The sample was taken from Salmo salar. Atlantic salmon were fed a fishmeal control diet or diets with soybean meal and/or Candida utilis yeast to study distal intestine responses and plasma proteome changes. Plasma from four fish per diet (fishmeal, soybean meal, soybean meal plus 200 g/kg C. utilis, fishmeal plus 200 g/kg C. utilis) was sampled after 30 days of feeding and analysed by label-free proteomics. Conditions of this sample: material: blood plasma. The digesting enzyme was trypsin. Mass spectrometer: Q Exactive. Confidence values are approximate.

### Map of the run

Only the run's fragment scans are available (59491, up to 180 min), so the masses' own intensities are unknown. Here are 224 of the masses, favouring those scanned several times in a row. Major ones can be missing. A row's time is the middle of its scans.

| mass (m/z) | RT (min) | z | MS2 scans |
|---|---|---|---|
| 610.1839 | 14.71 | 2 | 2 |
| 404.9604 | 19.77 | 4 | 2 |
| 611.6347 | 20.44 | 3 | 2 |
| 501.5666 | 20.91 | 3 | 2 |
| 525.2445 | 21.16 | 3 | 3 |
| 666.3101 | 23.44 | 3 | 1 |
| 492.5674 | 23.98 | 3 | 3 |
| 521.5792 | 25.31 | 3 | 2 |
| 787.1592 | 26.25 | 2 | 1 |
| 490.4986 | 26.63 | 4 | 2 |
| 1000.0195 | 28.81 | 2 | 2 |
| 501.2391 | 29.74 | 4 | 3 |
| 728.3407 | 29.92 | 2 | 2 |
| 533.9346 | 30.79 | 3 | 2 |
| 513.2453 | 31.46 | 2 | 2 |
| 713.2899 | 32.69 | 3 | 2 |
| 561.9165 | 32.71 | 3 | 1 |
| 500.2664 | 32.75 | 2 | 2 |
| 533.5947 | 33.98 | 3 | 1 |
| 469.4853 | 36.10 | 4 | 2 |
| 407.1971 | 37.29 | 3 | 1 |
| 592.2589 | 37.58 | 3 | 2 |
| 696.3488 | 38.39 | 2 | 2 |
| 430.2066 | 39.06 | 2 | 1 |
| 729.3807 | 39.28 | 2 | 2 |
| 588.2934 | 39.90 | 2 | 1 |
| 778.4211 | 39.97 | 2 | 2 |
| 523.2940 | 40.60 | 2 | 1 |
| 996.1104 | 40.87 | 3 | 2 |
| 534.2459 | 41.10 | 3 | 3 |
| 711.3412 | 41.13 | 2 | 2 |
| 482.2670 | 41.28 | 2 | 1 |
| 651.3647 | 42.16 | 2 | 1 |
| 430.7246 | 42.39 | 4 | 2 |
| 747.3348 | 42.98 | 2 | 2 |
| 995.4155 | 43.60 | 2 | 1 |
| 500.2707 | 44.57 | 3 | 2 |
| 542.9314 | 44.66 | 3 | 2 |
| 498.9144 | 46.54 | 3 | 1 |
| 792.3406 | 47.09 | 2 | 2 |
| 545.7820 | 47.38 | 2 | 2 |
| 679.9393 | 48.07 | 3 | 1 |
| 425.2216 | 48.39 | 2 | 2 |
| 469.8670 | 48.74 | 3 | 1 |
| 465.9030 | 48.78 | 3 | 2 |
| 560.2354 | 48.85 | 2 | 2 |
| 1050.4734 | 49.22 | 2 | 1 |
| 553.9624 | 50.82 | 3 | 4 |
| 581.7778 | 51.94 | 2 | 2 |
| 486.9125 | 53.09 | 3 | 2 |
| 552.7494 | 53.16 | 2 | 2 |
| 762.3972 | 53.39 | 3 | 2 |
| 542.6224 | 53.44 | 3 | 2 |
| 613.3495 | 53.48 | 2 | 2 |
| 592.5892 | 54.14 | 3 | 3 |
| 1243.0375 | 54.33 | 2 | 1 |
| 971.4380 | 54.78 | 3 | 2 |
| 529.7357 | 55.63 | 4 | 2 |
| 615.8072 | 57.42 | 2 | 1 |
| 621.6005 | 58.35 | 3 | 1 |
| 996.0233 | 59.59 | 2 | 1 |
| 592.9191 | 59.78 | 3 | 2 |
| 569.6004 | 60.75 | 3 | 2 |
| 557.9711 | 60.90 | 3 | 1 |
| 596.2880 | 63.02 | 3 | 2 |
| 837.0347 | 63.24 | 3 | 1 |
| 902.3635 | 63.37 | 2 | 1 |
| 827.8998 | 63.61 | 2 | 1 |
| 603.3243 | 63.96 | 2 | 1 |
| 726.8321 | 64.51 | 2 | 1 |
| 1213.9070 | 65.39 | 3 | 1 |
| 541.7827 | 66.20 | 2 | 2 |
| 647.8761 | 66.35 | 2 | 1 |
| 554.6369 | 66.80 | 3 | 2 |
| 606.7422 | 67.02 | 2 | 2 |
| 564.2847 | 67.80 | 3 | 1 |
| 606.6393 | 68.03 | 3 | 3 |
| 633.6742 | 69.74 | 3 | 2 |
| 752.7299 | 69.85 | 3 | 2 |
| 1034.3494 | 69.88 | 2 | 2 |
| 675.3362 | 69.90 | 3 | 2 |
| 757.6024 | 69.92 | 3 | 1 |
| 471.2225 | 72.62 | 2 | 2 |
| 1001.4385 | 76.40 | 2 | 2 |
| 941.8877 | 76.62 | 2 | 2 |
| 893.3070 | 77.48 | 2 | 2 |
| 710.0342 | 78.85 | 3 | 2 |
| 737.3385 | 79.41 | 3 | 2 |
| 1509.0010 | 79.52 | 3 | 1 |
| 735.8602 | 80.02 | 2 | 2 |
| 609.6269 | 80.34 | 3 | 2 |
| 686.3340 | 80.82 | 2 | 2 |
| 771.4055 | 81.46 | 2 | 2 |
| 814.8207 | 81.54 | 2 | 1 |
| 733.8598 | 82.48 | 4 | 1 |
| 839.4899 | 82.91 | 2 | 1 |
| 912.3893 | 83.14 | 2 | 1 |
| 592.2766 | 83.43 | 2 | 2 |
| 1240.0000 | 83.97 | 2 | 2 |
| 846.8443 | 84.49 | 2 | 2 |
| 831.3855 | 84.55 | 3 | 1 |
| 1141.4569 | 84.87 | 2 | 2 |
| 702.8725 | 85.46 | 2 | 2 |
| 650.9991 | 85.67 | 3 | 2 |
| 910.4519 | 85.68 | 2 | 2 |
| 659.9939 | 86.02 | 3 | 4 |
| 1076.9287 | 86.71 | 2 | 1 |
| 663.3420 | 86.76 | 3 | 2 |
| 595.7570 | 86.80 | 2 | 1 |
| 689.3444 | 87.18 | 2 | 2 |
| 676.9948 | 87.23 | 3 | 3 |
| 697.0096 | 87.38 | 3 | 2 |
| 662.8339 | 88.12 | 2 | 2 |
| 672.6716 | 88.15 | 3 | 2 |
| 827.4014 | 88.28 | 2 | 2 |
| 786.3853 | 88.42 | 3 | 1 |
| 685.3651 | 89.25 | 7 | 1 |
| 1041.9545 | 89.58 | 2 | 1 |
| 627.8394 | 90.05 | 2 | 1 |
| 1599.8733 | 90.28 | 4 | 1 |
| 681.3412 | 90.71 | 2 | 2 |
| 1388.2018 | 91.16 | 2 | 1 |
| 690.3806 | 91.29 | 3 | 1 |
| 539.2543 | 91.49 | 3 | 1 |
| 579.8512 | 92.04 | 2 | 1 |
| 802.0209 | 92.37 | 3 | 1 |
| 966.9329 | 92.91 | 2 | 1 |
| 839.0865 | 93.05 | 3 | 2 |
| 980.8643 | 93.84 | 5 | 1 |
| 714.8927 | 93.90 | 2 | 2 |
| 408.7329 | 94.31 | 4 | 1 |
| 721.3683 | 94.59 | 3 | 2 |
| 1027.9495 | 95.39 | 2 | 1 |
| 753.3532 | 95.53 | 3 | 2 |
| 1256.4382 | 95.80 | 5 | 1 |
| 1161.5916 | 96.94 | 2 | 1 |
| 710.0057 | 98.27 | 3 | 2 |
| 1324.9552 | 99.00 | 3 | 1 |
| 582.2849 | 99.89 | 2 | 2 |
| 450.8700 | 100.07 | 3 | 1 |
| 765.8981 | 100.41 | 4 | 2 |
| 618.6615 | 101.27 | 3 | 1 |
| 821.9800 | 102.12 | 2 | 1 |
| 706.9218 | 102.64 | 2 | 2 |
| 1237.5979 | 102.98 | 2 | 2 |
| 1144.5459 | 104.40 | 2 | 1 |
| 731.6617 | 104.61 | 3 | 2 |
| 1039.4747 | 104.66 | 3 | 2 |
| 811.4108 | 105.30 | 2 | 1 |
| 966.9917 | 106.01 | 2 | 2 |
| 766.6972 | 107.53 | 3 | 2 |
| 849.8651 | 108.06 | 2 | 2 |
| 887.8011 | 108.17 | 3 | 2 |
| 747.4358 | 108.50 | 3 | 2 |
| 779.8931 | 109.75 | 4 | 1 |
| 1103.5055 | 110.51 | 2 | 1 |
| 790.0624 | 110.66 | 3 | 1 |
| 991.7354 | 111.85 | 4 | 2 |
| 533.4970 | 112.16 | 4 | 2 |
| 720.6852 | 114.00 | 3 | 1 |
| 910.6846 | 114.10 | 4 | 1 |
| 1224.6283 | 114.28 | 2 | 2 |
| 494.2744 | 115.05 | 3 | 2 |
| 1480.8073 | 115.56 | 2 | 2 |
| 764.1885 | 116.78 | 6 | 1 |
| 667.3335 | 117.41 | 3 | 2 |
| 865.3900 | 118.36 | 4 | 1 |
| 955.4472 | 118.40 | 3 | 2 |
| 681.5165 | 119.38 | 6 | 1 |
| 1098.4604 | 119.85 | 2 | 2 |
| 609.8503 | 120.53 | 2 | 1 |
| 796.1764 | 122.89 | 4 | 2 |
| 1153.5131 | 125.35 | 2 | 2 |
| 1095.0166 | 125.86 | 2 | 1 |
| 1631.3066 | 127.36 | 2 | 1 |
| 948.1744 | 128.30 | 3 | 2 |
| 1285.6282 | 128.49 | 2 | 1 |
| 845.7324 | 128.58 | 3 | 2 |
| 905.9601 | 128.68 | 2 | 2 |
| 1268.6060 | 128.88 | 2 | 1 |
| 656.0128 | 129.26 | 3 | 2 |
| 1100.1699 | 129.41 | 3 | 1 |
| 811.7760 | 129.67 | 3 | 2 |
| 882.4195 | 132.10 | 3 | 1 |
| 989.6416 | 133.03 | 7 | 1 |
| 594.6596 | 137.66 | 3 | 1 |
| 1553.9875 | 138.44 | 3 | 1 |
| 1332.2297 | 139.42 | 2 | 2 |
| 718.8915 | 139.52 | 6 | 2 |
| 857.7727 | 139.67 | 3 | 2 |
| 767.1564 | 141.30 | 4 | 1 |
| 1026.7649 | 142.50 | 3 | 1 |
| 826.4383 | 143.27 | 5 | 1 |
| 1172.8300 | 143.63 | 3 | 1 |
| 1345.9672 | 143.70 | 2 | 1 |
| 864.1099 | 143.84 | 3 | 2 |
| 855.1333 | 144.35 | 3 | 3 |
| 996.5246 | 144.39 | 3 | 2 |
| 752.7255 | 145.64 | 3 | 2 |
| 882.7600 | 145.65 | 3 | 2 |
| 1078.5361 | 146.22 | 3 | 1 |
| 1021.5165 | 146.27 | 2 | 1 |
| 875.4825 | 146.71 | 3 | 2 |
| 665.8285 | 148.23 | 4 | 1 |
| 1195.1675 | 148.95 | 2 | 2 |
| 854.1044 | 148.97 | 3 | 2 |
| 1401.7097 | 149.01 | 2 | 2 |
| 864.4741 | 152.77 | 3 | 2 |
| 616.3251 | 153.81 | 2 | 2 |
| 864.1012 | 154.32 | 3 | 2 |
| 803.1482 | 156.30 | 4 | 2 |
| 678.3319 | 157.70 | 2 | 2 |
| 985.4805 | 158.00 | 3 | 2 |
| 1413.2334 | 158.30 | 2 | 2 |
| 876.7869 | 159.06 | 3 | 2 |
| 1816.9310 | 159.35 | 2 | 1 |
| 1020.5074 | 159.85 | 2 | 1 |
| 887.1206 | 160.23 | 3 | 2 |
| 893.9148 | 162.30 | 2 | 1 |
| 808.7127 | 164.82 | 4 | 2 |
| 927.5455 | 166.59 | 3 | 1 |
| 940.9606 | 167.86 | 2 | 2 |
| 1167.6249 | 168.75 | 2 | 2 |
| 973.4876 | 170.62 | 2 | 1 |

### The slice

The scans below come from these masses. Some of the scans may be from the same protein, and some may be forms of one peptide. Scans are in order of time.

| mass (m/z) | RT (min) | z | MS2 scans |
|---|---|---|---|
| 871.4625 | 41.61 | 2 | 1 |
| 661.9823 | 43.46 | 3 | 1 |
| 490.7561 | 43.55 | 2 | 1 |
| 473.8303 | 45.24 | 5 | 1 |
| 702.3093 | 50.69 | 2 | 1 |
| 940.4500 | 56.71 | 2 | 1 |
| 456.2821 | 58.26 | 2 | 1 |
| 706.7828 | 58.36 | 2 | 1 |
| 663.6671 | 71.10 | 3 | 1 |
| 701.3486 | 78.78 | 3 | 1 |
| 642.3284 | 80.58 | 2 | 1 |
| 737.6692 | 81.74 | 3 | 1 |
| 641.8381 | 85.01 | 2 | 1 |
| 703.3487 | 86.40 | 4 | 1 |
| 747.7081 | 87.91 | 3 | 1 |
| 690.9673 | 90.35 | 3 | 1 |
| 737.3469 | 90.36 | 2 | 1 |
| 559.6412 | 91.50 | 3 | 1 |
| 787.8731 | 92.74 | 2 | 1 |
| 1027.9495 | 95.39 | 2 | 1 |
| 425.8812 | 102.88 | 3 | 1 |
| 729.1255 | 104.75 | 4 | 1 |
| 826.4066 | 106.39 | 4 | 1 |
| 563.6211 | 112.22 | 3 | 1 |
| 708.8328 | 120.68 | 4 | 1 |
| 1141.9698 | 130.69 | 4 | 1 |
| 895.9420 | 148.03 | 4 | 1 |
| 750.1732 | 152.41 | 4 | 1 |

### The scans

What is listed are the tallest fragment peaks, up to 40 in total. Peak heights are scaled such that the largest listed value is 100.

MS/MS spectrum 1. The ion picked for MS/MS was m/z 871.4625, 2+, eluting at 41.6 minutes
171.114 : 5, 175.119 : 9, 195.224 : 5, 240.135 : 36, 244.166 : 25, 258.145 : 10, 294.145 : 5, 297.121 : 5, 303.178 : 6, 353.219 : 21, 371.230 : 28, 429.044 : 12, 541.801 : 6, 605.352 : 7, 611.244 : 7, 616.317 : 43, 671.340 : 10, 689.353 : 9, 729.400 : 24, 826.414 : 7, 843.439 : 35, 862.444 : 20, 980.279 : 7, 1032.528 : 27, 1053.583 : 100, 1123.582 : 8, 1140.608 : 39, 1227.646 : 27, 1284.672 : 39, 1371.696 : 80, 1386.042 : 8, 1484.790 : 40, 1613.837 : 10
Peaks accounted for: y1+ = 175.119, y2+ = 303.178, y5+ = 616.317, y6+ = 729.400, y7+ = 843.439, y9+ = 1053.583, y10+ = 1140.608, y11+ = 1227.646, y12+ = 1284.672, y13+ = 1371.696, y14+ = 1484.790, y15+ = 1613.837, b2+ = 258.145, b3+ = 371.230, b7+ = 689.353, y7-NH3+ = 826.414, y10-NH3+ = 1123.582, b2-H2O+ = 240.135, b3-H2O+ = 353.219, b7-H2O+ = 671.340, internal-LG = 171.114
Proposed peptide: KEISGSSPINLGQQQR
Reliability: almost certain

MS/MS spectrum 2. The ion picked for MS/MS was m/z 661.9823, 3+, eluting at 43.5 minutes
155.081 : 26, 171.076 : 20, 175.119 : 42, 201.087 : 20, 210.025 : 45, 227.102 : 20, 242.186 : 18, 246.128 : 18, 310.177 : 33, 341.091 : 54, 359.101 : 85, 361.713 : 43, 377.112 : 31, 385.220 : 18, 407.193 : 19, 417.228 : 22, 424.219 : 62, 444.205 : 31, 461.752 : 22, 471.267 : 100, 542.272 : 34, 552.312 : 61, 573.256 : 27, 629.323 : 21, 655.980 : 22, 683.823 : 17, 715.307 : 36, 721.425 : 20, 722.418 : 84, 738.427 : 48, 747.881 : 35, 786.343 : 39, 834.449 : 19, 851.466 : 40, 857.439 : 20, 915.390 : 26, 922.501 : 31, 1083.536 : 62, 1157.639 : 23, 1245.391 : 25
Peaks accounted for: y2+ = 310.177, y3+ = 424.219, y4+ = 552.312, y6+ = 722.418, y6++ = 361.713, y7+ = 851.466, y8+ = 922.501, y8++ = 461.752, y12++ = 683.823, y13++ = 747.881, b3+ = 377.112, y3-NH3+ = 407.193, y7-H2O++ = 417.228, b3-H2O+ = 359.101, b6-H2O+ = 715.307, b7-H2O+ = 786.343, b8-H2O+ = 915.390, parent-H2O+++ = 655.980, internal-AE = 201.087, internal-IK = 242.186
Proposed peptide: ESC[Carbamidomethyl]IKDAEEAEGIKNYK
Reliability: almost certain

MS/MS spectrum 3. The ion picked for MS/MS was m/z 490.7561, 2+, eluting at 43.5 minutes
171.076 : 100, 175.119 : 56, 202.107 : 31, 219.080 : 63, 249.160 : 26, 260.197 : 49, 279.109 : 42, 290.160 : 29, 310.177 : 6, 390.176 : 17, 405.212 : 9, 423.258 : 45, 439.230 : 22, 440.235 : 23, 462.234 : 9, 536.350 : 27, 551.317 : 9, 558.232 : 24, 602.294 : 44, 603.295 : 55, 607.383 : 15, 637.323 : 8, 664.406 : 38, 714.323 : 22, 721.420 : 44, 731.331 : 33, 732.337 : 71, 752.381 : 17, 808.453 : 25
Peaks accounted for: y2+ = 260.197, y3+ = 423.258, y4+ = 536.350, y5+ = 607.383, y6+ = 664.406, y7+ = 721.420, y8+ = 808.453, internal-GALY = 405.212
Proposed peptide: GDSGGALYLK
Reliability: almost certain

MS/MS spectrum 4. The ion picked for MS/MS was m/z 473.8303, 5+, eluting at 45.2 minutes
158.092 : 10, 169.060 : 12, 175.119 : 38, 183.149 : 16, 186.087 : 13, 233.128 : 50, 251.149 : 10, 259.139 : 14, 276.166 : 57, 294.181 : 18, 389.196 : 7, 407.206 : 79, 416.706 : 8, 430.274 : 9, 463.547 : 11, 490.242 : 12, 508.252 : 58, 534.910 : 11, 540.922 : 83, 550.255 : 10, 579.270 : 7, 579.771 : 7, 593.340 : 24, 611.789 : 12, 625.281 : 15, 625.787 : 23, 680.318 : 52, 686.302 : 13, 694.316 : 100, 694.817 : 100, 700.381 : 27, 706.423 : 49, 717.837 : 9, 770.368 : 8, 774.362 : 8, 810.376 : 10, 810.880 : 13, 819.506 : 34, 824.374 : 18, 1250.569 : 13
Peaks accounted for: y1+ = 175.119, y2+ = 276.166, y3+ = 407.206, y4+ = 508.252, b2+ = 186.087, b6+ = 770.368, b10+ = 1250.569, b10++ = 625.787, b11++ = 694.316, b13++ = 824.374, y2-NH3+ = 259.139, y3-H2O+ = 389.196, y4-H2O+ = 490.242, y6-H2O+ = 700.381, b2-NH3+ = 169.060, a2+ = 158.092, b11++ M+1 = 694.817
Proposed peptide: GQQYHRPYGYHPYPLTMTR
Reliability: almost certain

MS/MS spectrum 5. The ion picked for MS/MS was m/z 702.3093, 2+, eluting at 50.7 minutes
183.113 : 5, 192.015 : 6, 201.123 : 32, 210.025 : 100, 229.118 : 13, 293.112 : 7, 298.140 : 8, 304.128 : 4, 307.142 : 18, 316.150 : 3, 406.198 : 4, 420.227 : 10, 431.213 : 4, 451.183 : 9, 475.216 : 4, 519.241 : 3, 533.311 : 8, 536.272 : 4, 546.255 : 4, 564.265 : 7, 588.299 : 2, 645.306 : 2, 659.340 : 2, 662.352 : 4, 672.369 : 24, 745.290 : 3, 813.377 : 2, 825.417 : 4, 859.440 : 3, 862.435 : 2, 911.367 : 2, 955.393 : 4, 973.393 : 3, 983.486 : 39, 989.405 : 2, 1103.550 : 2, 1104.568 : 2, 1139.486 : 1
Peaks accounted for: y4+ = 431.213, y9+ = 989.405, b2+ = 229.118, b3+ = 316.150, b8+ = 813.377, b9+ = 973.393, b3-H2O+ = 298.140, b9-H2O+ = 955.393, b11-H2O+ = 1139.486, a2+ = 201.123
Proposed peptide: DLSVSSHSC[Carbamidomethyl]PSEV
Reliability: highly likely

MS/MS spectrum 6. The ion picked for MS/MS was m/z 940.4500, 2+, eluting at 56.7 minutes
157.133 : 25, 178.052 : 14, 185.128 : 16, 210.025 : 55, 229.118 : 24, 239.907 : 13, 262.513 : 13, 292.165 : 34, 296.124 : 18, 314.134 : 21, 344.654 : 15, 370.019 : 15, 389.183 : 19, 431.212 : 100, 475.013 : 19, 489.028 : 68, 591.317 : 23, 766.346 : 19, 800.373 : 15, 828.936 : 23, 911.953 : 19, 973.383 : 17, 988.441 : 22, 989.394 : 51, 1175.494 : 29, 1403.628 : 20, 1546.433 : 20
Peaks accounted for: y4+ = 431.212, y9+ = 989.394, y11+ = 1175.494, y13+ = 1403.628, y14++ = 766.346, b2+ = 185.128, b5+ = 591.317, y2-H2O+ = 229.118, a2+ = 157.133, internal-YK = 292.165, internal-PSE-H2O = 296.124, internal-PSE = 314.134
Proposed peptide: ALYKDLSVSSHSC[Carbamidomethyl]PSEV at M+1
Reliability: highly likely

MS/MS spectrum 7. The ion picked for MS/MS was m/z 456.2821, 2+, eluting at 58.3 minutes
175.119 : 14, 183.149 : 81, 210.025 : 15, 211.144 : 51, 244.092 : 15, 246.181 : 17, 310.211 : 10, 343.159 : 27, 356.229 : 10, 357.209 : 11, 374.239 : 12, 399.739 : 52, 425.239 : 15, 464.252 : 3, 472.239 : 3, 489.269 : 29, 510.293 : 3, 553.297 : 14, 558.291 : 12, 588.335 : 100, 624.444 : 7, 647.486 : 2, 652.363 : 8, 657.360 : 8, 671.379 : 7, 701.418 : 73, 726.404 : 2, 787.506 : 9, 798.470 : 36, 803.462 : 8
Peaks accounted for: y2+ = 246.181, y3+ = 374.239, y4+ = 489.269, y5+ = 588.335, y6+ = 701.418, y7+ = 798.470, y7++ = 399.739, b2+ = 211.144, y3-H2O+ = 356.229, y3-NH3+ = 357.209, y4-NH3+ = 472.239, a2+ = 183.149, internal-DQ = 244.092, internal-PLV = 310.211, internal-VDQ = 343.159, internal-PLVD = 425.239, internal-PLVDQ = 553.297, internal-PLVDQV = 652.363
Proposed peptide: IPLVDQVK
Reliability: almost certain

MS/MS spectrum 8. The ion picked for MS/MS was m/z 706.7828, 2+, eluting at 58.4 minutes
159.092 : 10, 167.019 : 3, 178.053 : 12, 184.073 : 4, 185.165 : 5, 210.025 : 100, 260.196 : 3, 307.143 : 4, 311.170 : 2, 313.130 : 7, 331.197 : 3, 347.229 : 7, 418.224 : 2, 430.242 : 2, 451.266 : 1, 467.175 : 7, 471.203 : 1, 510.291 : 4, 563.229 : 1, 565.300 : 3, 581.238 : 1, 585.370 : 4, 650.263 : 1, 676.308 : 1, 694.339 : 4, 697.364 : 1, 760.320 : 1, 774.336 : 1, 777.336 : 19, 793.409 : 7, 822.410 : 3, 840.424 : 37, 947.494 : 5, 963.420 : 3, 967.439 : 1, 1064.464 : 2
Peaks accounted for: y2+ = 307.143, y3+ = 467.175, y6+ = 777.336, y7+ = 963.420, y8+ = 1064.464, y6-NH3+ = 760.320, immonium W = 159.092
Proposed peptide: MGC[Carbamidomethyl]TWPNVC[Carbamidomethyl]C[Carbamidomethyl]K
Reliability: almost certain

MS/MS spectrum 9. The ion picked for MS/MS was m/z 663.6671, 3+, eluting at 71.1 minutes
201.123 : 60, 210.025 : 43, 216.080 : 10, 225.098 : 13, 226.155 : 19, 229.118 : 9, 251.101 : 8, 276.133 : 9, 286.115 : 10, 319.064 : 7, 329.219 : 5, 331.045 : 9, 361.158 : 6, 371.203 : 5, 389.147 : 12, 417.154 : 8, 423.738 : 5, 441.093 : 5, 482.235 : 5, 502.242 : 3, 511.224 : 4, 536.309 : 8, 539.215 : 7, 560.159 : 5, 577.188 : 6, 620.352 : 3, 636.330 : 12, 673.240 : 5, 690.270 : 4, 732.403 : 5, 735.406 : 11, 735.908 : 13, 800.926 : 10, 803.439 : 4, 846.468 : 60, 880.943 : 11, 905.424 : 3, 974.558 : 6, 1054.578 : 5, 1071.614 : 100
Peaks accounted for: y6+ = 636.330, y8+ = 846.468, y8++ = 423.738, y9+ = 974.558, y10+ = 1071.614, y10++ = 536.309, y14++ = 735.406, y15++ = 800.926, y16++ = 880.943, b2+ = 229.118, b3+ = 389.147, y10-NH3+ = 1054.578, b6-H2O+ = 673.240, a2+ = 201.123, internal-PK = 226.155, internal-GNN = 286.115, internal-MGNN = 417.154, y14++ M+1 = 735.908
Proposed peptide: DLC[Carbamidomethyl]MGNNIPKPLSTATTR
Reliability: highly likely

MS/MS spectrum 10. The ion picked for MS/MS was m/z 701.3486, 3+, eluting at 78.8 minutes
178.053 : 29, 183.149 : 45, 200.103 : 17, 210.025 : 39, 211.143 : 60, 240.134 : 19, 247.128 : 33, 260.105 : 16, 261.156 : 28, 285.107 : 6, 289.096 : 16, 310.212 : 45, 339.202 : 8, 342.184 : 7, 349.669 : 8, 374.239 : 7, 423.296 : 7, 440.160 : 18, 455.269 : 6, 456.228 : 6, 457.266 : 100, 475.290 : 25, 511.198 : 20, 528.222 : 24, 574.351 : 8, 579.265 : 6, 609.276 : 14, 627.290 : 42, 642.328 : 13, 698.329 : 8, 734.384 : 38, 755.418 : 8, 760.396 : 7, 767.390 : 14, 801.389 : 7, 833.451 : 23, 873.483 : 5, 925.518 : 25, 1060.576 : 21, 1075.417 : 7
Peaks accounted for: y2+ = 261.156, y3+ = 374.239, y4+ = 475.290, y5+ = 574.351, y6+ = 734.384, y7+ = 833.451, y10+ = 1060.576, b2+ = 289.096, b5+ = 528.222, b6+ = 627.290, b7+ = 698.329, b4-NH3+ = 440.160, b5-NH3+ = 511.198, b6-H2O+ = 609.276, internal-PAA = 240.134, internal-PAAV = 339.202
Proposed peptide: QC[Carbamidomethyl]PAAVAQSEGGLVC[Carbamidomethyl]VTINK
Reliability: almost certain

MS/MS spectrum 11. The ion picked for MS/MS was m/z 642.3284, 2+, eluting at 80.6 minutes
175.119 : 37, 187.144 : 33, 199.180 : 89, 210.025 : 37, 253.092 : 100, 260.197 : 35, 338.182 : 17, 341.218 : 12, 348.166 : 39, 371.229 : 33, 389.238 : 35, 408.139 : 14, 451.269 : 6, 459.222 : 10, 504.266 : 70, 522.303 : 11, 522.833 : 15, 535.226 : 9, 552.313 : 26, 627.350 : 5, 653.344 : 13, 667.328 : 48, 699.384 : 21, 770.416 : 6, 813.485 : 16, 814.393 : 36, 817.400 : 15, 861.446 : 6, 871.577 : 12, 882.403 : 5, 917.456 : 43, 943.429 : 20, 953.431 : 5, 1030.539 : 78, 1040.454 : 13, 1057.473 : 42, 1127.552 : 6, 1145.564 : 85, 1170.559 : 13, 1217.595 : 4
Peaks accounted for: y2+ = 260.197, y3+ = 389.238, y4+ = 504.266, y5+ = 667.328, y6+ = 814.393, y7+ = 943.429, y8+ = 1057.473, y9+ = 1170.559, b3+ = 341.218, y3-H2O+ = 371.229, y8-NH3+ = 1040.454, a2+ = 199.180, internal-YN[Deamidated]E = 408.139
Proposed peptide: ILNEFYN[Deamidated]ELK
Reliability: almost certain

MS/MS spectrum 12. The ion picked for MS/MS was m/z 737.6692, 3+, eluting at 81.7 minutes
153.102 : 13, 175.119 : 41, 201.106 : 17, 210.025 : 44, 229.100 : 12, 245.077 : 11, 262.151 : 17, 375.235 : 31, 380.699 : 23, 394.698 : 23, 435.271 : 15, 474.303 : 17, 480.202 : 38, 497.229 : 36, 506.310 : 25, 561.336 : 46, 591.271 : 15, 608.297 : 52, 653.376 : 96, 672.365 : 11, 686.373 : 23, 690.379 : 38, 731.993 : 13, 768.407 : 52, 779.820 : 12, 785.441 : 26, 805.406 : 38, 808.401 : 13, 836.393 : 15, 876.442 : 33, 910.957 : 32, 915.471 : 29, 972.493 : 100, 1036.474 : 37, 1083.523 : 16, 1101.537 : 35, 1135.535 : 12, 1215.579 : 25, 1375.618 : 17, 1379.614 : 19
Peaks accounted for: y1+ = 175.119, y3+ = 435.271, y4+ = 506.310, y5+ = 653.376, y6+ = 768.407, y7+ = 915.471, y8+ = 972.493, y9+ = 1101.537, y10+ = 1215.579, y11+ = 1375.618, b3+ = 480.202, b4+ = 608.297, b6+ = 836.393, b12++ = 779.820, y9-H2O+ = 1083.523, b4-NH3+ = 591.271, a6+ = 808.401, parent-NH3+++ = 731.993, internal-PM-CO = 201.106, internal-PM = 229.100
Proposed peptide: RYC[Carbamidomethyl]KPMC[Carbamidomethyl]NEGFDFAFLR
Reliability: almost certain

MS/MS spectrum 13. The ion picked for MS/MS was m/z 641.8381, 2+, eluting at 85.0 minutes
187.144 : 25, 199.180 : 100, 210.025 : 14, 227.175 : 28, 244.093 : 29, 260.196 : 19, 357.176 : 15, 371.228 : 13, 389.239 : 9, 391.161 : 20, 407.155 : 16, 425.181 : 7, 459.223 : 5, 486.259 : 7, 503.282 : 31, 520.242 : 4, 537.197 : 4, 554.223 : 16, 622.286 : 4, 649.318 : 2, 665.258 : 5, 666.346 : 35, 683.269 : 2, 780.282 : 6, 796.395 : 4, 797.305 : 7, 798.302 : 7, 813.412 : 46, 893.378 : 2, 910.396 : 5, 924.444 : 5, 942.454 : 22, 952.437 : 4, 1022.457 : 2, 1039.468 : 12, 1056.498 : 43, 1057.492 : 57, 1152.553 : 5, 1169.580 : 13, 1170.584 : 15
Compared with scan 11, this peptide measures about 0.98 Da lighter. Shared peaks include scan 11's y2+ and y3+. Shifted by that mass: that scan's y4+ to 503.282, y5+ to 666.346, y6+ to 813.412, y7+ to 942.454, y8+ to 1056.498.
Peaks accounted for: y2+ = 260.196, y3+ = 389.239, y4+ = 503.282, y5+ = 666.346, y6+ = 813.412, y7+ = 942.454, y8+ = 1056.498, y9+ = 1169.580, b2+ = 227.175, y3-H2O+ = 371.228, y4-NH3+ = 486.259, y5-NH3+ = 649.318, y7-H2O+ = 924.444, y8-NH3+ = 1039.468, y8-NH3++ = 520.242, y9-NH3+ = 1152.553, a2+ = 199.180, internal-NE = 244.093, internal-LNE = 357.176, internal-NEF = 391.161, internal-YNE = 407.155, internal-FYN = 425.181, internal-NEFY = 554.223, y9+ M+1 = 1170.584
Proposed peptide: ILNEFYNELK
Reliability: almost certain

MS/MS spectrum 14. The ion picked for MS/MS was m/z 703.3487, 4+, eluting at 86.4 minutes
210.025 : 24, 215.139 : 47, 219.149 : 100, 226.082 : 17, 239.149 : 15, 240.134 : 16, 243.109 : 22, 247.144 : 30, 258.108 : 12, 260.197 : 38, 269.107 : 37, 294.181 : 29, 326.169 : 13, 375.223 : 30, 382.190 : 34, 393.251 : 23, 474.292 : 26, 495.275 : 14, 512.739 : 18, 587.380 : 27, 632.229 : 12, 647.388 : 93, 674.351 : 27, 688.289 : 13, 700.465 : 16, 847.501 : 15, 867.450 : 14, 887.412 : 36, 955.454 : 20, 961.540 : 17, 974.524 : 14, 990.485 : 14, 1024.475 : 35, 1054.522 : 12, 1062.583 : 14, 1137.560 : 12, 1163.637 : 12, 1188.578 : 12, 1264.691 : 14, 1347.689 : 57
Peaks accounted for: y2+ = 294.181, y3+ = 393.251, y7+ = 887.412, y8+ = 1024.475, y8++ = 512.739, y9+ = 1137.560, y11+ = 1347.689, y11++ = 674.351, b2+ = 247.144, a2+ = 219.149
Proposed peptide: VFNQEDMTLEQKPIIHSEYDVFK
Reliability: highly likely
Probably mixed in: ELTTNM[Oxidation]IIVDLK (2+, m/z 703.38): y2+ = 260.197, y3+ = 375.223, y4+ = 474.292, y5+ = 587.380, y6+ = 700.465, y7+ = 847.501, y8+ = 961.540, y9+ = 1062.583, y10+ = 1163.637

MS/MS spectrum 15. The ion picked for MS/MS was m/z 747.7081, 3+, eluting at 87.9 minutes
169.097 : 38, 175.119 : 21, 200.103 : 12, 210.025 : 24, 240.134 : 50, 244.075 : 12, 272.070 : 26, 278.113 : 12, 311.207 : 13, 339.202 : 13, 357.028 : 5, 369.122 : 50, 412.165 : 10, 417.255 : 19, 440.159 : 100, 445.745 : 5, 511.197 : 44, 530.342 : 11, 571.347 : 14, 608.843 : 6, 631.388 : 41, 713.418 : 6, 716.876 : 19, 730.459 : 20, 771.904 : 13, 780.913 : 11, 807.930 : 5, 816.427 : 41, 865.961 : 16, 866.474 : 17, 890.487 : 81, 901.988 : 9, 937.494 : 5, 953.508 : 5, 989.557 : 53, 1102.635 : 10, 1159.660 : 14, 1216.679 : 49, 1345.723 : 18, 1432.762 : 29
Peaks accounted for: y1+ = 175.119, y3+ = 417.255, y4+ = 530.342, y5+ = 631.388, y6+ = 730.459, y7+ = 890.487, y7++ = 445.745, y8+ = 989.557, y9+ = 1102.635, y10+ = 1159.660, y11+ = 1216.679, y11++ = 608.843, y12+ = 1345.723, y13+ = 1432.762, y13++ = 716.876, y14++ = 780.913, y15++ = 816.427, y16++ = 865.961, b2+ = 272.070, b3+ = 369.122, b4+ = 440.159, b5+ = 511.197, y6-NH3+ = 713.418, y14-H2O++ = 771.904, a2+ = 244.075, a4+ = 412.165, internal-PA = 169.097, internal-AQ = 200.103, internal-PAA = 240.134, internal-PAAV = 339.202
Proposed peptide: [Gln->pyro-Glu]-QC[Carbamidomethyl]PAAVAQSEGGLVC[Carbamidomethyl]VTINKR
Reliability: almost certain

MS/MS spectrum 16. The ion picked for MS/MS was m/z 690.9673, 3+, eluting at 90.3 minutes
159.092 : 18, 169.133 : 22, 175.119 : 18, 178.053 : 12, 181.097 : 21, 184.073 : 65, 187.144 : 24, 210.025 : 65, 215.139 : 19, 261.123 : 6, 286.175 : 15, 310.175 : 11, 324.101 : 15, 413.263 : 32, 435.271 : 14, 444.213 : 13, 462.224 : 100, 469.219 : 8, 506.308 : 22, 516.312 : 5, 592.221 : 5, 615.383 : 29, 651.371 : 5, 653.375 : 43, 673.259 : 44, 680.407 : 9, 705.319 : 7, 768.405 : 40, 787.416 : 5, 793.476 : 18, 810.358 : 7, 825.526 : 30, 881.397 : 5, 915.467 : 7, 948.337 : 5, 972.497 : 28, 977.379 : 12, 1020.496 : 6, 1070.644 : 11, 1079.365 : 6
Against scan 12, this peptide measures about 140.11 Da lighter. Recurring here: that scan's y1+, y3+, y4+, y5+, y6+, y7+ and y8+.
Peaks accounted for: y1+ = 175.119, y3+ = 435.271, y4+ = 506.308, y5+ = 653.375, y6+ = 768.405, y7+ = 915.467, y8+ = 972.497, y13++ = 810.358, b2+ = 324.101
Proposed peptide: YC[Carbamidomethyl]KPM[Oxidation]C[Carbamidomethyl]NEGFDFAFLR
Reliability: almost certain

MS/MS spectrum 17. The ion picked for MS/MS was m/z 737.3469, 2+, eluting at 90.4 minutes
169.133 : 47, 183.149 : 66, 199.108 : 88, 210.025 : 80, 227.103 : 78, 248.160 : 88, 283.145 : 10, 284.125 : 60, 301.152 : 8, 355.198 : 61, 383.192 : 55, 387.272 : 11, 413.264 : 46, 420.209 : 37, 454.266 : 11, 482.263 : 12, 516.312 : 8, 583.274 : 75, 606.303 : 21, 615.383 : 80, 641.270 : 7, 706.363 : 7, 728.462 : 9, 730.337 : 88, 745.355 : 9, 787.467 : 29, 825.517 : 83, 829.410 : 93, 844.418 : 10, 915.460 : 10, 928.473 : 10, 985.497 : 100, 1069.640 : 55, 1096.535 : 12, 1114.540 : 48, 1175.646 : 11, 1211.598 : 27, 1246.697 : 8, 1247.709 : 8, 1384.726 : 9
Peaks accounted for: y2+ = 248.160, y4+ = 420.209, y5+ = 583.274, y6+ = 730.337, y7+ = 829.410, y8+ = 928.473, y9+ = 985.497, y10+ = 1114.540, y11+ = 1211.598, y11++ = 606.303, y10-H2O+ = 1096.535, internal-PEG = 284.125, internal-PEGV = 383.192, internal-PEGVV = 482.263
Proposed peptide: FDPEGVVFYGDTK
Reliability: almost certain

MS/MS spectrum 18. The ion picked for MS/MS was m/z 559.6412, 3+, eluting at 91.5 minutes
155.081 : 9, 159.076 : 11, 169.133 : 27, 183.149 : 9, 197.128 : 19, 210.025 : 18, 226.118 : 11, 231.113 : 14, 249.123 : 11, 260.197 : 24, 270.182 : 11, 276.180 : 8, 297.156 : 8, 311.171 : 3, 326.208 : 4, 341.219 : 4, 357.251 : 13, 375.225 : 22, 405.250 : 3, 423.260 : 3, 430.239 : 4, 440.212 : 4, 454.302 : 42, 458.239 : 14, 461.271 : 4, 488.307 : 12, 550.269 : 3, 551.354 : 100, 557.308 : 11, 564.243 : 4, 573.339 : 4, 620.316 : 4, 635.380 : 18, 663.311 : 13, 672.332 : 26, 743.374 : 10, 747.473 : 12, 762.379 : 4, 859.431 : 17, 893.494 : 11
Peaks accounted for: y2+ = 260.197, y3+ = 357.251, y4+ = 454.302, y5+ = 551.354, y5++ = 276.180, y7+ = 747.473, b5+ = 440.212, b8+ = 743.374, a2+ = 159.076, internal-PG = 155.081, internal-PV-CO = 169.133, internal-PV = 197.128, internal-PGVG = 311.171, internal-PPPI = 405.250, internal-PGVGF = 458.239, internal-PGVGFV = 557.308
Proposed peptide: GEPGVGFVDAPVPPPIK at M+1
Reliability: highly likely

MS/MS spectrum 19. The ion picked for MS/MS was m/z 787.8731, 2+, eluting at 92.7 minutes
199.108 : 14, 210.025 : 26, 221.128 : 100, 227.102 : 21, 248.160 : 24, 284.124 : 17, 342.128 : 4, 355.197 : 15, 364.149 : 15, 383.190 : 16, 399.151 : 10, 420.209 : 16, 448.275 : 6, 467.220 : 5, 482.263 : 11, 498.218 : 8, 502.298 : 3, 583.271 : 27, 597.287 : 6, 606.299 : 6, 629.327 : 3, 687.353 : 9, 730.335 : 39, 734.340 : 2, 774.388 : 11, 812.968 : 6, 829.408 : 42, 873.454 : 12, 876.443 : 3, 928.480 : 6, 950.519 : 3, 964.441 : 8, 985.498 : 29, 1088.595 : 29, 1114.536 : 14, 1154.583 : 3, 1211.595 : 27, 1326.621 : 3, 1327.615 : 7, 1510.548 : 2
Relative to scan 17, this peptide measures about 101.05 Da heavier. Shared peaks include that scan's y5+, y6+, y7+, y8+, y9+, y10+, y11+ and y11++.
Peaks accounted for: y2+ = 248.160, y4+ = 420.209, y5+ = 583.271, y6+ = 730.335, y7+ = 829.408, y8+ = 928.480, y9+ = 985.498, y10+ = 1114.536, y11+ = 1211.595, y11++ = 606.299, y12+ = 1326.621, b3+ = 364.149, a2+ = 221.128, internal-PE-CO = 199.108, internal-PE = 227.102, internal-PEG = 284.124, internal-DPE = 342.128, internal-PEGV = 383.190, internal-DPEG = 399.151, internal-PEGVV = 482.263, internal-PEGVVF = 629.327
Proposed peptide: TFDPEGVVFYGDTK
Reliability: almost certain

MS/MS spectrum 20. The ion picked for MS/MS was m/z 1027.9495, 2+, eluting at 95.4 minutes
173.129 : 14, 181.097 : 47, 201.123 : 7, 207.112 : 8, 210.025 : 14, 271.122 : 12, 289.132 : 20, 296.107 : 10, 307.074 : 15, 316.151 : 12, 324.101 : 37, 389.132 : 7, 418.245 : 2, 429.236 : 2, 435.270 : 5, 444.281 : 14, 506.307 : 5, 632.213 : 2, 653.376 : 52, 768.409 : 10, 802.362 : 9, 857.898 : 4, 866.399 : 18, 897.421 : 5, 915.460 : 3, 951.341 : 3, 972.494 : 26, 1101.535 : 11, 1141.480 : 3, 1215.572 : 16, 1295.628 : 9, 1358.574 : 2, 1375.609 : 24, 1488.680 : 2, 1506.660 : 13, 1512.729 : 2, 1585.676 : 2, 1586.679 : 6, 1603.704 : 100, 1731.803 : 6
Against scan 16, the neutral mass is about 16.00 Da lighter. The peaks in common include that scan's b2+, y3+, y4+, y5+, y6+, y7+ and y8+. Moved by the same mass, divided by the ion's charge: that scan's y13++ to 802.362.
Peaks accounted for: y3+ = 435.270, y4+ = 506.307, y5+ = 653.376, y6+ = 768.409, y7+ = 915.460, y8+ = 972.494, y9+ = 1101.535, y10+ = 1215.572, y11+ = 1375.609, y12+ = 1506.660, y13+ = 1603.704, y13++ = 802.362, y14+ = 1731.803, y14++ = 866.399, b2+ = 324.101, y3-NH3+ = 418.245, y11-NH3+ = 1358.574, y13-H2O+ = 1585.676, y13-NH3+ = 1586.679, y14-NH3++ = 857.898, a2+ = 296.107, internal-C[Carbamidomethyl]K = 289.132, internal-PMC[Carbamidomethyl] = 389.132, internal-PMC[Carbamidomethyl]NE = 632.213
Proposed peptide: YC[Carbamidomethyl]KPMC[Carbamidomethyl]NEGFDFAFLR
Reliability: almost certain

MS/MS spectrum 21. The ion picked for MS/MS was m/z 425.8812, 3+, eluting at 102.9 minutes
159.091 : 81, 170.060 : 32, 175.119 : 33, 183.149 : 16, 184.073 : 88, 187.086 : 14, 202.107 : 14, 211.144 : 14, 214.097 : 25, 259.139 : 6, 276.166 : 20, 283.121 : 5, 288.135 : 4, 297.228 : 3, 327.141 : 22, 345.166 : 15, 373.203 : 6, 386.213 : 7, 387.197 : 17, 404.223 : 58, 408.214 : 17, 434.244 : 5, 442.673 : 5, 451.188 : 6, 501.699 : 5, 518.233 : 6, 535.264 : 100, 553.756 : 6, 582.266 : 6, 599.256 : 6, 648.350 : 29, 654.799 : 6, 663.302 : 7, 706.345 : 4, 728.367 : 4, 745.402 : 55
Peaks accounted for: y1+ = 175.119, y2+ = 276.166, y3+ = 404.223, y4+ = 535.264, y5+ = 648.350, y6+ = 745.402, y6++ = 373.203, y2-NH3+ = 259.139, y3-H2O+ = 386.213, y3-NH3+ = 387.197, y4-NH3+ = 518.233, y6-NH3+ = 728.367, b3-H2O+ = 327.141, internal-PL-CO = 183.149, internal-PL = 211.144, internal-TW = 288.135, immonium W = 159.091
Proposed peptide: GTWWPLMQTR
Reliability: almost certain

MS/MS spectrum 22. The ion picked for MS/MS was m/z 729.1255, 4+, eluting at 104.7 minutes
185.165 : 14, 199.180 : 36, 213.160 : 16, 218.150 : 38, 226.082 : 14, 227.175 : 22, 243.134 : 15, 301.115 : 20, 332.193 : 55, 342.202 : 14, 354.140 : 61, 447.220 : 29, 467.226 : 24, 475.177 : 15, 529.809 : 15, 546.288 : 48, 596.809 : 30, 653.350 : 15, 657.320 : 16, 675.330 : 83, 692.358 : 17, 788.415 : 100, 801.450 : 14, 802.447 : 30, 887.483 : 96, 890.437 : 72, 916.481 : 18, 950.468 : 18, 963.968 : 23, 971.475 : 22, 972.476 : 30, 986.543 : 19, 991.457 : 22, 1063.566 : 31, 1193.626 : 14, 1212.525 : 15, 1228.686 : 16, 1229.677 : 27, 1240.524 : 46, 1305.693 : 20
Peaks accounted for: y3+ = 332.193, y4+ = 447.220, y5+ = 546.288, y6+ = 675.330, y7+ = 788.415, y8+ = 887.483, y9+ = 986.543, b9+ = 1063.566, b10++ = 596.809, b11+ = 1305.693, b11++ = 653.350, b16++ = 890.437, b17++ = 963.968, y6-H2O+ = 657.320, internal-LV-CO = 185.165, internal-LV = 213.160, internal-EI = 243.134, internal-QGD = 301.115, internal-LVE = 342.202
Proposed peptide: LNDGKWHLVEISSQGDFVVLEVDGQK at M+1
Reliability: highly likely

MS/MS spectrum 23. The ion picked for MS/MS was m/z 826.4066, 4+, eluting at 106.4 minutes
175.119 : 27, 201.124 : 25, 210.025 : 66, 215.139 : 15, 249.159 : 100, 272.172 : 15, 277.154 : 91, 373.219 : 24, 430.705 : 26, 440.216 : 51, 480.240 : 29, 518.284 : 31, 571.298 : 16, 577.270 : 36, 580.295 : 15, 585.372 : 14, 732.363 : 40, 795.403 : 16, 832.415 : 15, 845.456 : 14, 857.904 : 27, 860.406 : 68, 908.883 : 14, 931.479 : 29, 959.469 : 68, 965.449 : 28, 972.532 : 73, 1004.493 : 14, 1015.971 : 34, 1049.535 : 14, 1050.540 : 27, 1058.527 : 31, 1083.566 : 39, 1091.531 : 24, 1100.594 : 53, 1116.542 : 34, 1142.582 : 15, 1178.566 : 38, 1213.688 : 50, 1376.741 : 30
Peaks accounted for: y1+ = 175.119, y2+ = 272.172, y3+ = 373.219, y5+ = 585.372, y9+ = 1004.493, y10+ = 1091.531, y11+ = 1178.566, y16++ = 857.904, b4+ = 577.270, b6+ = 860.406, b6++ = 430.705, b7+ = 959.469, b7++ = 480.240, b8+ = 1058.527, b9++ = 580.295, b9-H2O++ = 571.298, a7+ = 931.479
Proposed peptide: RQEYPWVVTISVEVGNEHSSC[Carbamidomethyl]MGALVTPR at M+1
Reliability: highly likely
Could also be: RQEYPWVVTISVEVGN[Deamidated]EHSSC[Carbamidomethyl]MGALVTPR (less likely)
The 1 Da shift has two readings: isotope or deamidation.

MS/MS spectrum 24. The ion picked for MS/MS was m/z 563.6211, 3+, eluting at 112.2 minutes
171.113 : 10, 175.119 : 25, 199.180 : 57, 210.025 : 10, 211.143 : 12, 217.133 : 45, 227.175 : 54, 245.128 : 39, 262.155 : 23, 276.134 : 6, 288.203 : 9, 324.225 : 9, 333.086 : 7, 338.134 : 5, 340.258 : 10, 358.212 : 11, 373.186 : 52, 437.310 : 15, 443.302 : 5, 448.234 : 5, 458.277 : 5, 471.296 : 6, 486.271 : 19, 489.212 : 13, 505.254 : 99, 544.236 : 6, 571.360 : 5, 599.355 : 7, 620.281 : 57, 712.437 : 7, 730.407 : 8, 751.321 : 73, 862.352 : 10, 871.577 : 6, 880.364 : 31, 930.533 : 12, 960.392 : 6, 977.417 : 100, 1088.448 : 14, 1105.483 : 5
Peaks accounted for: y1+ = 175.119, y2+ = 288.203, y3+ = 448.234, y4+ = 505.254, y5+ = 620.281, y6+ = 751.321, y7+ = 880.364, y8+ = 977.417, y8++ = 489.212, y9+ = 1105.483, b2+ = 227.175, b3+ = 340.258, b4+ = 437.310, b6+ = 712.437, y7-H2O+ = 862.352, y8-NH3+ = 960.392, y9-NH3+ = 1088.448, y9-H2O++ = 544.236, a2+ = 199.180, internal-LP = 211.143, internal-PF-CO = 217.133, internal-PF = 245.128, internal-FQ = 276.134, internal-LLP = 324.225, internal-DGC[Carbamidomethyl] = 333.086, internal-LPF = 358.212, internal-PFQ = 373.186, internal-LLPF = 471.296, internal-LPFQ = 486.271
Proposed peptide: LLLPFQPEMDGC[Carbamidomethyl]IR
Reliability: almost certain

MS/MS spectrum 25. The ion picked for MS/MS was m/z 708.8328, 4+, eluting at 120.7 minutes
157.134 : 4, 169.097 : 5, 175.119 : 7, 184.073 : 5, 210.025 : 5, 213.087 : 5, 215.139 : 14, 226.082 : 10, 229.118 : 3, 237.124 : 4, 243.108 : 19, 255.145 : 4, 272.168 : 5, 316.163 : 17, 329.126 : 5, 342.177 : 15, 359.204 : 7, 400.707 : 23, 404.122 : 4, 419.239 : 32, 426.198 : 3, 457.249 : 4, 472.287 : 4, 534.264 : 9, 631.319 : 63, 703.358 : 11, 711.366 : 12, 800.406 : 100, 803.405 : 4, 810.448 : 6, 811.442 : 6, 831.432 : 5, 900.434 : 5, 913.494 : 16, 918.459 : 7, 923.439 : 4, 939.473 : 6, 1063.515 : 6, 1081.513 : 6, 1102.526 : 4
Peaks accounted for: y1+ = 175.119, y2+ = 272.168, y3+ = 419.239, y4+ = 534.264, y5+ = 631.319, y5++ = 316.163, y7+ = 831.432, b2+ = 243.108, b3+ = 342.177, y2-NH3+ = 255.145, b2-NH3+ = 226.082
Proposed peptide: NQVNMDIDDTHLTFEIDSIPDFPR
Reliability: highly likely

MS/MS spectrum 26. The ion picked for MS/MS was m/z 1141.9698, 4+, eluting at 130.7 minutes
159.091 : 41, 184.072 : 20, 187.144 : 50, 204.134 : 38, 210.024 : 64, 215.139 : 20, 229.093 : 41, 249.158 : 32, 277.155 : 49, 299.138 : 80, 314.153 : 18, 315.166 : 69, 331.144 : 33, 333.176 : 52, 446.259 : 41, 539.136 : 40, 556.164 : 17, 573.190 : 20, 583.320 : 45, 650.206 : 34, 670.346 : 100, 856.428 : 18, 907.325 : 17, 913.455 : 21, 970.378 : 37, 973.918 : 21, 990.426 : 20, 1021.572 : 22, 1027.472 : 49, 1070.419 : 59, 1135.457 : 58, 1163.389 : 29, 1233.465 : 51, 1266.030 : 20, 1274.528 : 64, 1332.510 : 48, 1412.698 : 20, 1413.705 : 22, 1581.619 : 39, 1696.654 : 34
Peaks accounted for: none made
Proposed peptide: no peptide assigned

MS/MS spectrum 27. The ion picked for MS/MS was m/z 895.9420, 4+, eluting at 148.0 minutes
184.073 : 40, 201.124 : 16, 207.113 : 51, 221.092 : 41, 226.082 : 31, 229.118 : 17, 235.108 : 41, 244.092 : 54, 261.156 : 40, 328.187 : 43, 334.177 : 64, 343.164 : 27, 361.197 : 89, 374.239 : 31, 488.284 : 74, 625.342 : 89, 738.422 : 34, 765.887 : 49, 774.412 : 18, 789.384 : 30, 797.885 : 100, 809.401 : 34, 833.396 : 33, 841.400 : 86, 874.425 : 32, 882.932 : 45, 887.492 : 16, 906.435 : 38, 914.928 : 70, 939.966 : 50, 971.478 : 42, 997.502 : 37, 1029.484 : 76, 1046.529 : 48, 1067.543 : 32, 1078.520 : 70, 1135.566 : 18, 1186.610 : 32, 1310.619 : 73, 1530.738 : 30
Peaks accounted for: y2+ = 261.156, y3+ = 374.239, y4+ = 488.284, y5+ = 625.342, y6+ = 738.422, y14++ = 797.885, y15++ = 841.400, y16++ = 914.928, y17++ = 971.478, y19++ = 1078.520, b2+ = 221.092, b3+ = 334.177, b10+ = 1067.543, b12+ = 1310.619, y14-CH4SO++ = 765.887, y15-CH4SO++ = 809.401, y16-CH4SO++ = 882.932, y19-CH4SO++ = 1046.529, internal-LS = 201.124, internal-SF-CO = 207.113, internal-NE-H2O = 226.082, internal-EV = 229.118, internal-SF = 235.108, internal-NE = 244.092, internal-IVD = 328.187, internal-EVN = 343.164
Proposed peptide: YGILSFASEVNEIVDIFSPSSHSDM[Oxidation]VLHNLNK at M+2
Reliability: more likely than not
Could also be: YGILSFASEVN[Deamidated]EIVDIFSPSSHSDM[Oxidation]VLHNLNK at M+1 (less likely); YGILSFASEVNEIVDIFSPSSH[Oxidation]SDMVLHNLNK at M+2 (less likely)

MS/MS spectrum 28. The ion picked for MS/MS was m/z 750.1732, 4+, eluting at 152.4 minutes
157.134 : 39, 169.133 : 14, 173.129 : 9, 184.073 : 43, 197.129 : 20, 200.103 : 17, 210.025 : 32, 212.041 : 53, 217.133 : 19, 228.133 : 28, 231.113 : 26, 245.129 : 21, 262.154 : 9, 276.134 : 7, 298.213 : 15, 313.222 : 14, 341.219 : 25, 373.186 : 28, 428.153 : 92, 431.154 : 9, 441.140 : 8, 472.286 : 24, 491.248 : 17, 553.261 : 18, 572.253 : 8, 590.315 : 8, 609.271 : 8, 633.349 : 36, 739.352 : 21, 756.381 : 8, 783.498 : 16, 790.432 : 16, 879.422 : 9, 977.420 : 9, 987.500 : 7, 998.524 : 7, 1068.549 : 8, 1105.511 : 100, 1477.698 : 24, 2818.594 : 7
Peaks accounted for: y5+ = 633.349, y7+ = 879.422, y9+ = 1105.511, y9++ = 553.261, y12+ = 1477.698, y12++ = 739.352, b3+ = 298.213, a2+ = 157.134, internal-LGG = 228.133, internal-LGGI = 341.219, internal-PFQ = 373.186
Proposed peptide: LALGGILVSLDKLLLPFQPEMDGC[Carbamidomethyl]IRK at M+1
Reliability: about even

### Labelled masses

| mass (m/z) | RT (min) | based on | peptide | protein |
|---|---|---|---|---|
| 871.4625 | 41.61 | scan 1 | KEISGSSPINLGQQQR | shbg |
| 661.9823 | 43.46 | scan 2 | ESC[Carbamidomethyl]IKDAEEAEGIKNYK | C3/C5 convertase (A0A1S3LZP4) |
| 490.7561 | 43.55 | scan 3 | GDSGGALYLK | C3/C5 convertase (A0A1S3LZP4) |
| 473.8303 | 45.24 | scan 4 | GQQYHRPYGYHPYPLTMTR | Alpha-2-macroglobulin (A0ABM3FAY5) |
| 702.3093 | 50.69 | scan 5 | DLSVSSHSC[Carbamidomethyl]PSEV | shbg |
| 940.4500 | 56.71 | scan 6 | ALYKDLSVSSHSC[Carbamidomethyl]PSEV at M+1 | shbg |
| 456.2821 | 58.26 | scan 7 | IPLVDQVK | trypsin (A0ABM3EUG9) |
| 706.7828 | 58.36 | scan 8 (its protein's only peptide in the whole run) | MGC[Carbamidomethyl]TWPNVC[Carbamidomethyl]C[Carbamidomethyl]K | DEFB3 (rests on one peptide) |
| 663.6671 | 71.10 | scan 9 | DLC[Carbamidomethyl]MGNNIPKPLSTATTR | C3/C5 convertase (A0A1S3LZP4) |
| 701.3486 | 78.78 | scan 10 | QC[Carbamidomethyl]PAAVAQSEGGLVC[Carbamidomethyl]VTINK | Uncharacterized protein si:ch1073-126c3.2 (A0A1S3SDM0) |
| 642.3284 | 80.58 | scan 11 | ILNEFYN[Deamidated]ELK | Uncharacterized protein si:ch1073-126c3.2 (A0A1S3SDM0) |
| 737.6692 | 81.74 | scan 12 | RYC[Carbamidomethyl]KPMC[Carbamidomethyl]NEGFDFAFLR | Uncharacterized protein si:ch1073-126c3.2 (A0A1S3SDM0) |
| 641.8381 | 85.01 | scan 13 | ILNEFYNELK | Uncharacterized protein si:ch1073-126c3.2 (A0A1S3SDM0) |
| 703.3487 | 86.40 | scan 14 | VFNQEDMTLEQKPIIHSEYDVFK | C3/C5 convertase (A0A1S3LZP4) |
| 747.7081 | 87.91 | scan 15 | [Gln->pyro-Glu]-QC[Carbamidomethyl]PAAVAQSEGGLVC[Carbamidomethyl]VTINKR | Uncharacterized protein si:ch1073-126c3.2 (A0A1S3SDM0) |
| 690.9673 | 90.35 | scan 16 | YC[Carbamidomethyl]KPM[Oxidation]C[Carbamidomethyl]NEGFDFAFLR | Uncharacterized protein si:ch1073-126c3.2 (A0A1S3SDM0) |
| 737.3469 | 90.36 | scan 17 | FDPEGVVFYGDTK | shbg |
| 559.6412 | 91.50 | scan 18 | GEPGVGFVDAPVPPPIK at M+1 | Alpha-2-macroglobulin (A0ABM3FAY5) |
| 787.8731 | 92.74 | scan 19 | TFDPEGVVFYGDTK | shbg |
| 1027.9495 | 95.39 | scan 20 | YC[Carbamidomethyl]KPMC[Carbamidomethyl]NEGFDFAFLR | Uncharacterized protein si:ch1073-126c3.2 (A0A1S3SDM0) |
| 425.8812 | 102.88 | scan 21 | GTWWPLMQTR | shbg |
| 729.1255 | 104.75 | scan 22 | LNDGKWHLVEISSQGDFVVLEVDGQK at M+1 | shbg |
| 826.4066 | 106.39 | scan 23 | RQEYPWVVTISVEVGNEHSSC[Carbamidomethyl]MGALVTPR at M+1 | C3/C5 convertase (A0A1S3LZP4) |
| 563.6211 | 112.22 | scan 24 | LLLPFQPEMDGC[Carbamidomethyl]IR | shbg |
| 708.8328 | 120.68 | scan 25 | NQVNMDIDDTHLTFEIDSIPDFPR | shbg |
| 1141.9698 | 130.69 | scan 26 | unassigned | - |
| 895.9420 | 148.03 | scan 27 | YGILSFASEVNEIVDIFSPSSHSDM[Oxidation]VLHNLNK at M+2 (modification uncertain) | C3/C5 convertase (A0A1S3LZP4) |
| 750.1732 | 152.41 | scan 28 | LALGGILVSLDKLLLPFQPEMDGC[Carbamidomethyl]IRK at M+1 (uncertain) | shbg, if the peptide is right |

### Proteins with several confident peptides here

- Scans 1, 5, 6, 17, 19, 21, 22, 24 and 25: 9 peptides of Sex hormone-binding globulin (shbg, A0A1S3N6W1). These scans cover residues 34-59, 76-89, 123-148, 181-194, 313-336 and 381-397 of its 397 residues. Scan 28 may belong here too.
- Scans 2, 3, 9, 14, 23 and 27: 6 peptides of C3/C5 convertase (LOC106569366, A0A1S3LZP4). These scans cover residues 296-327, 475-503, 524-546, 637-653, 677-686 and 703-720 of its 753 residues.
- Scans 4 and 18: 2 peptides of Alpha-2-macroglobulin (LOC106612537, A0ABM3FAY5). These scans cover residues 706-724 and 739-755 of its 1472 residues.
- Scans 10, 11, 12, 13, 15, 16 and 20: 5 peptides of Uncharacterized protein si:ch1073-126c3.2 (si:ch1073-126c3.2, A0A1S3SDM0). These scans cover residues 97-134 and 197-206 of its 220 residues.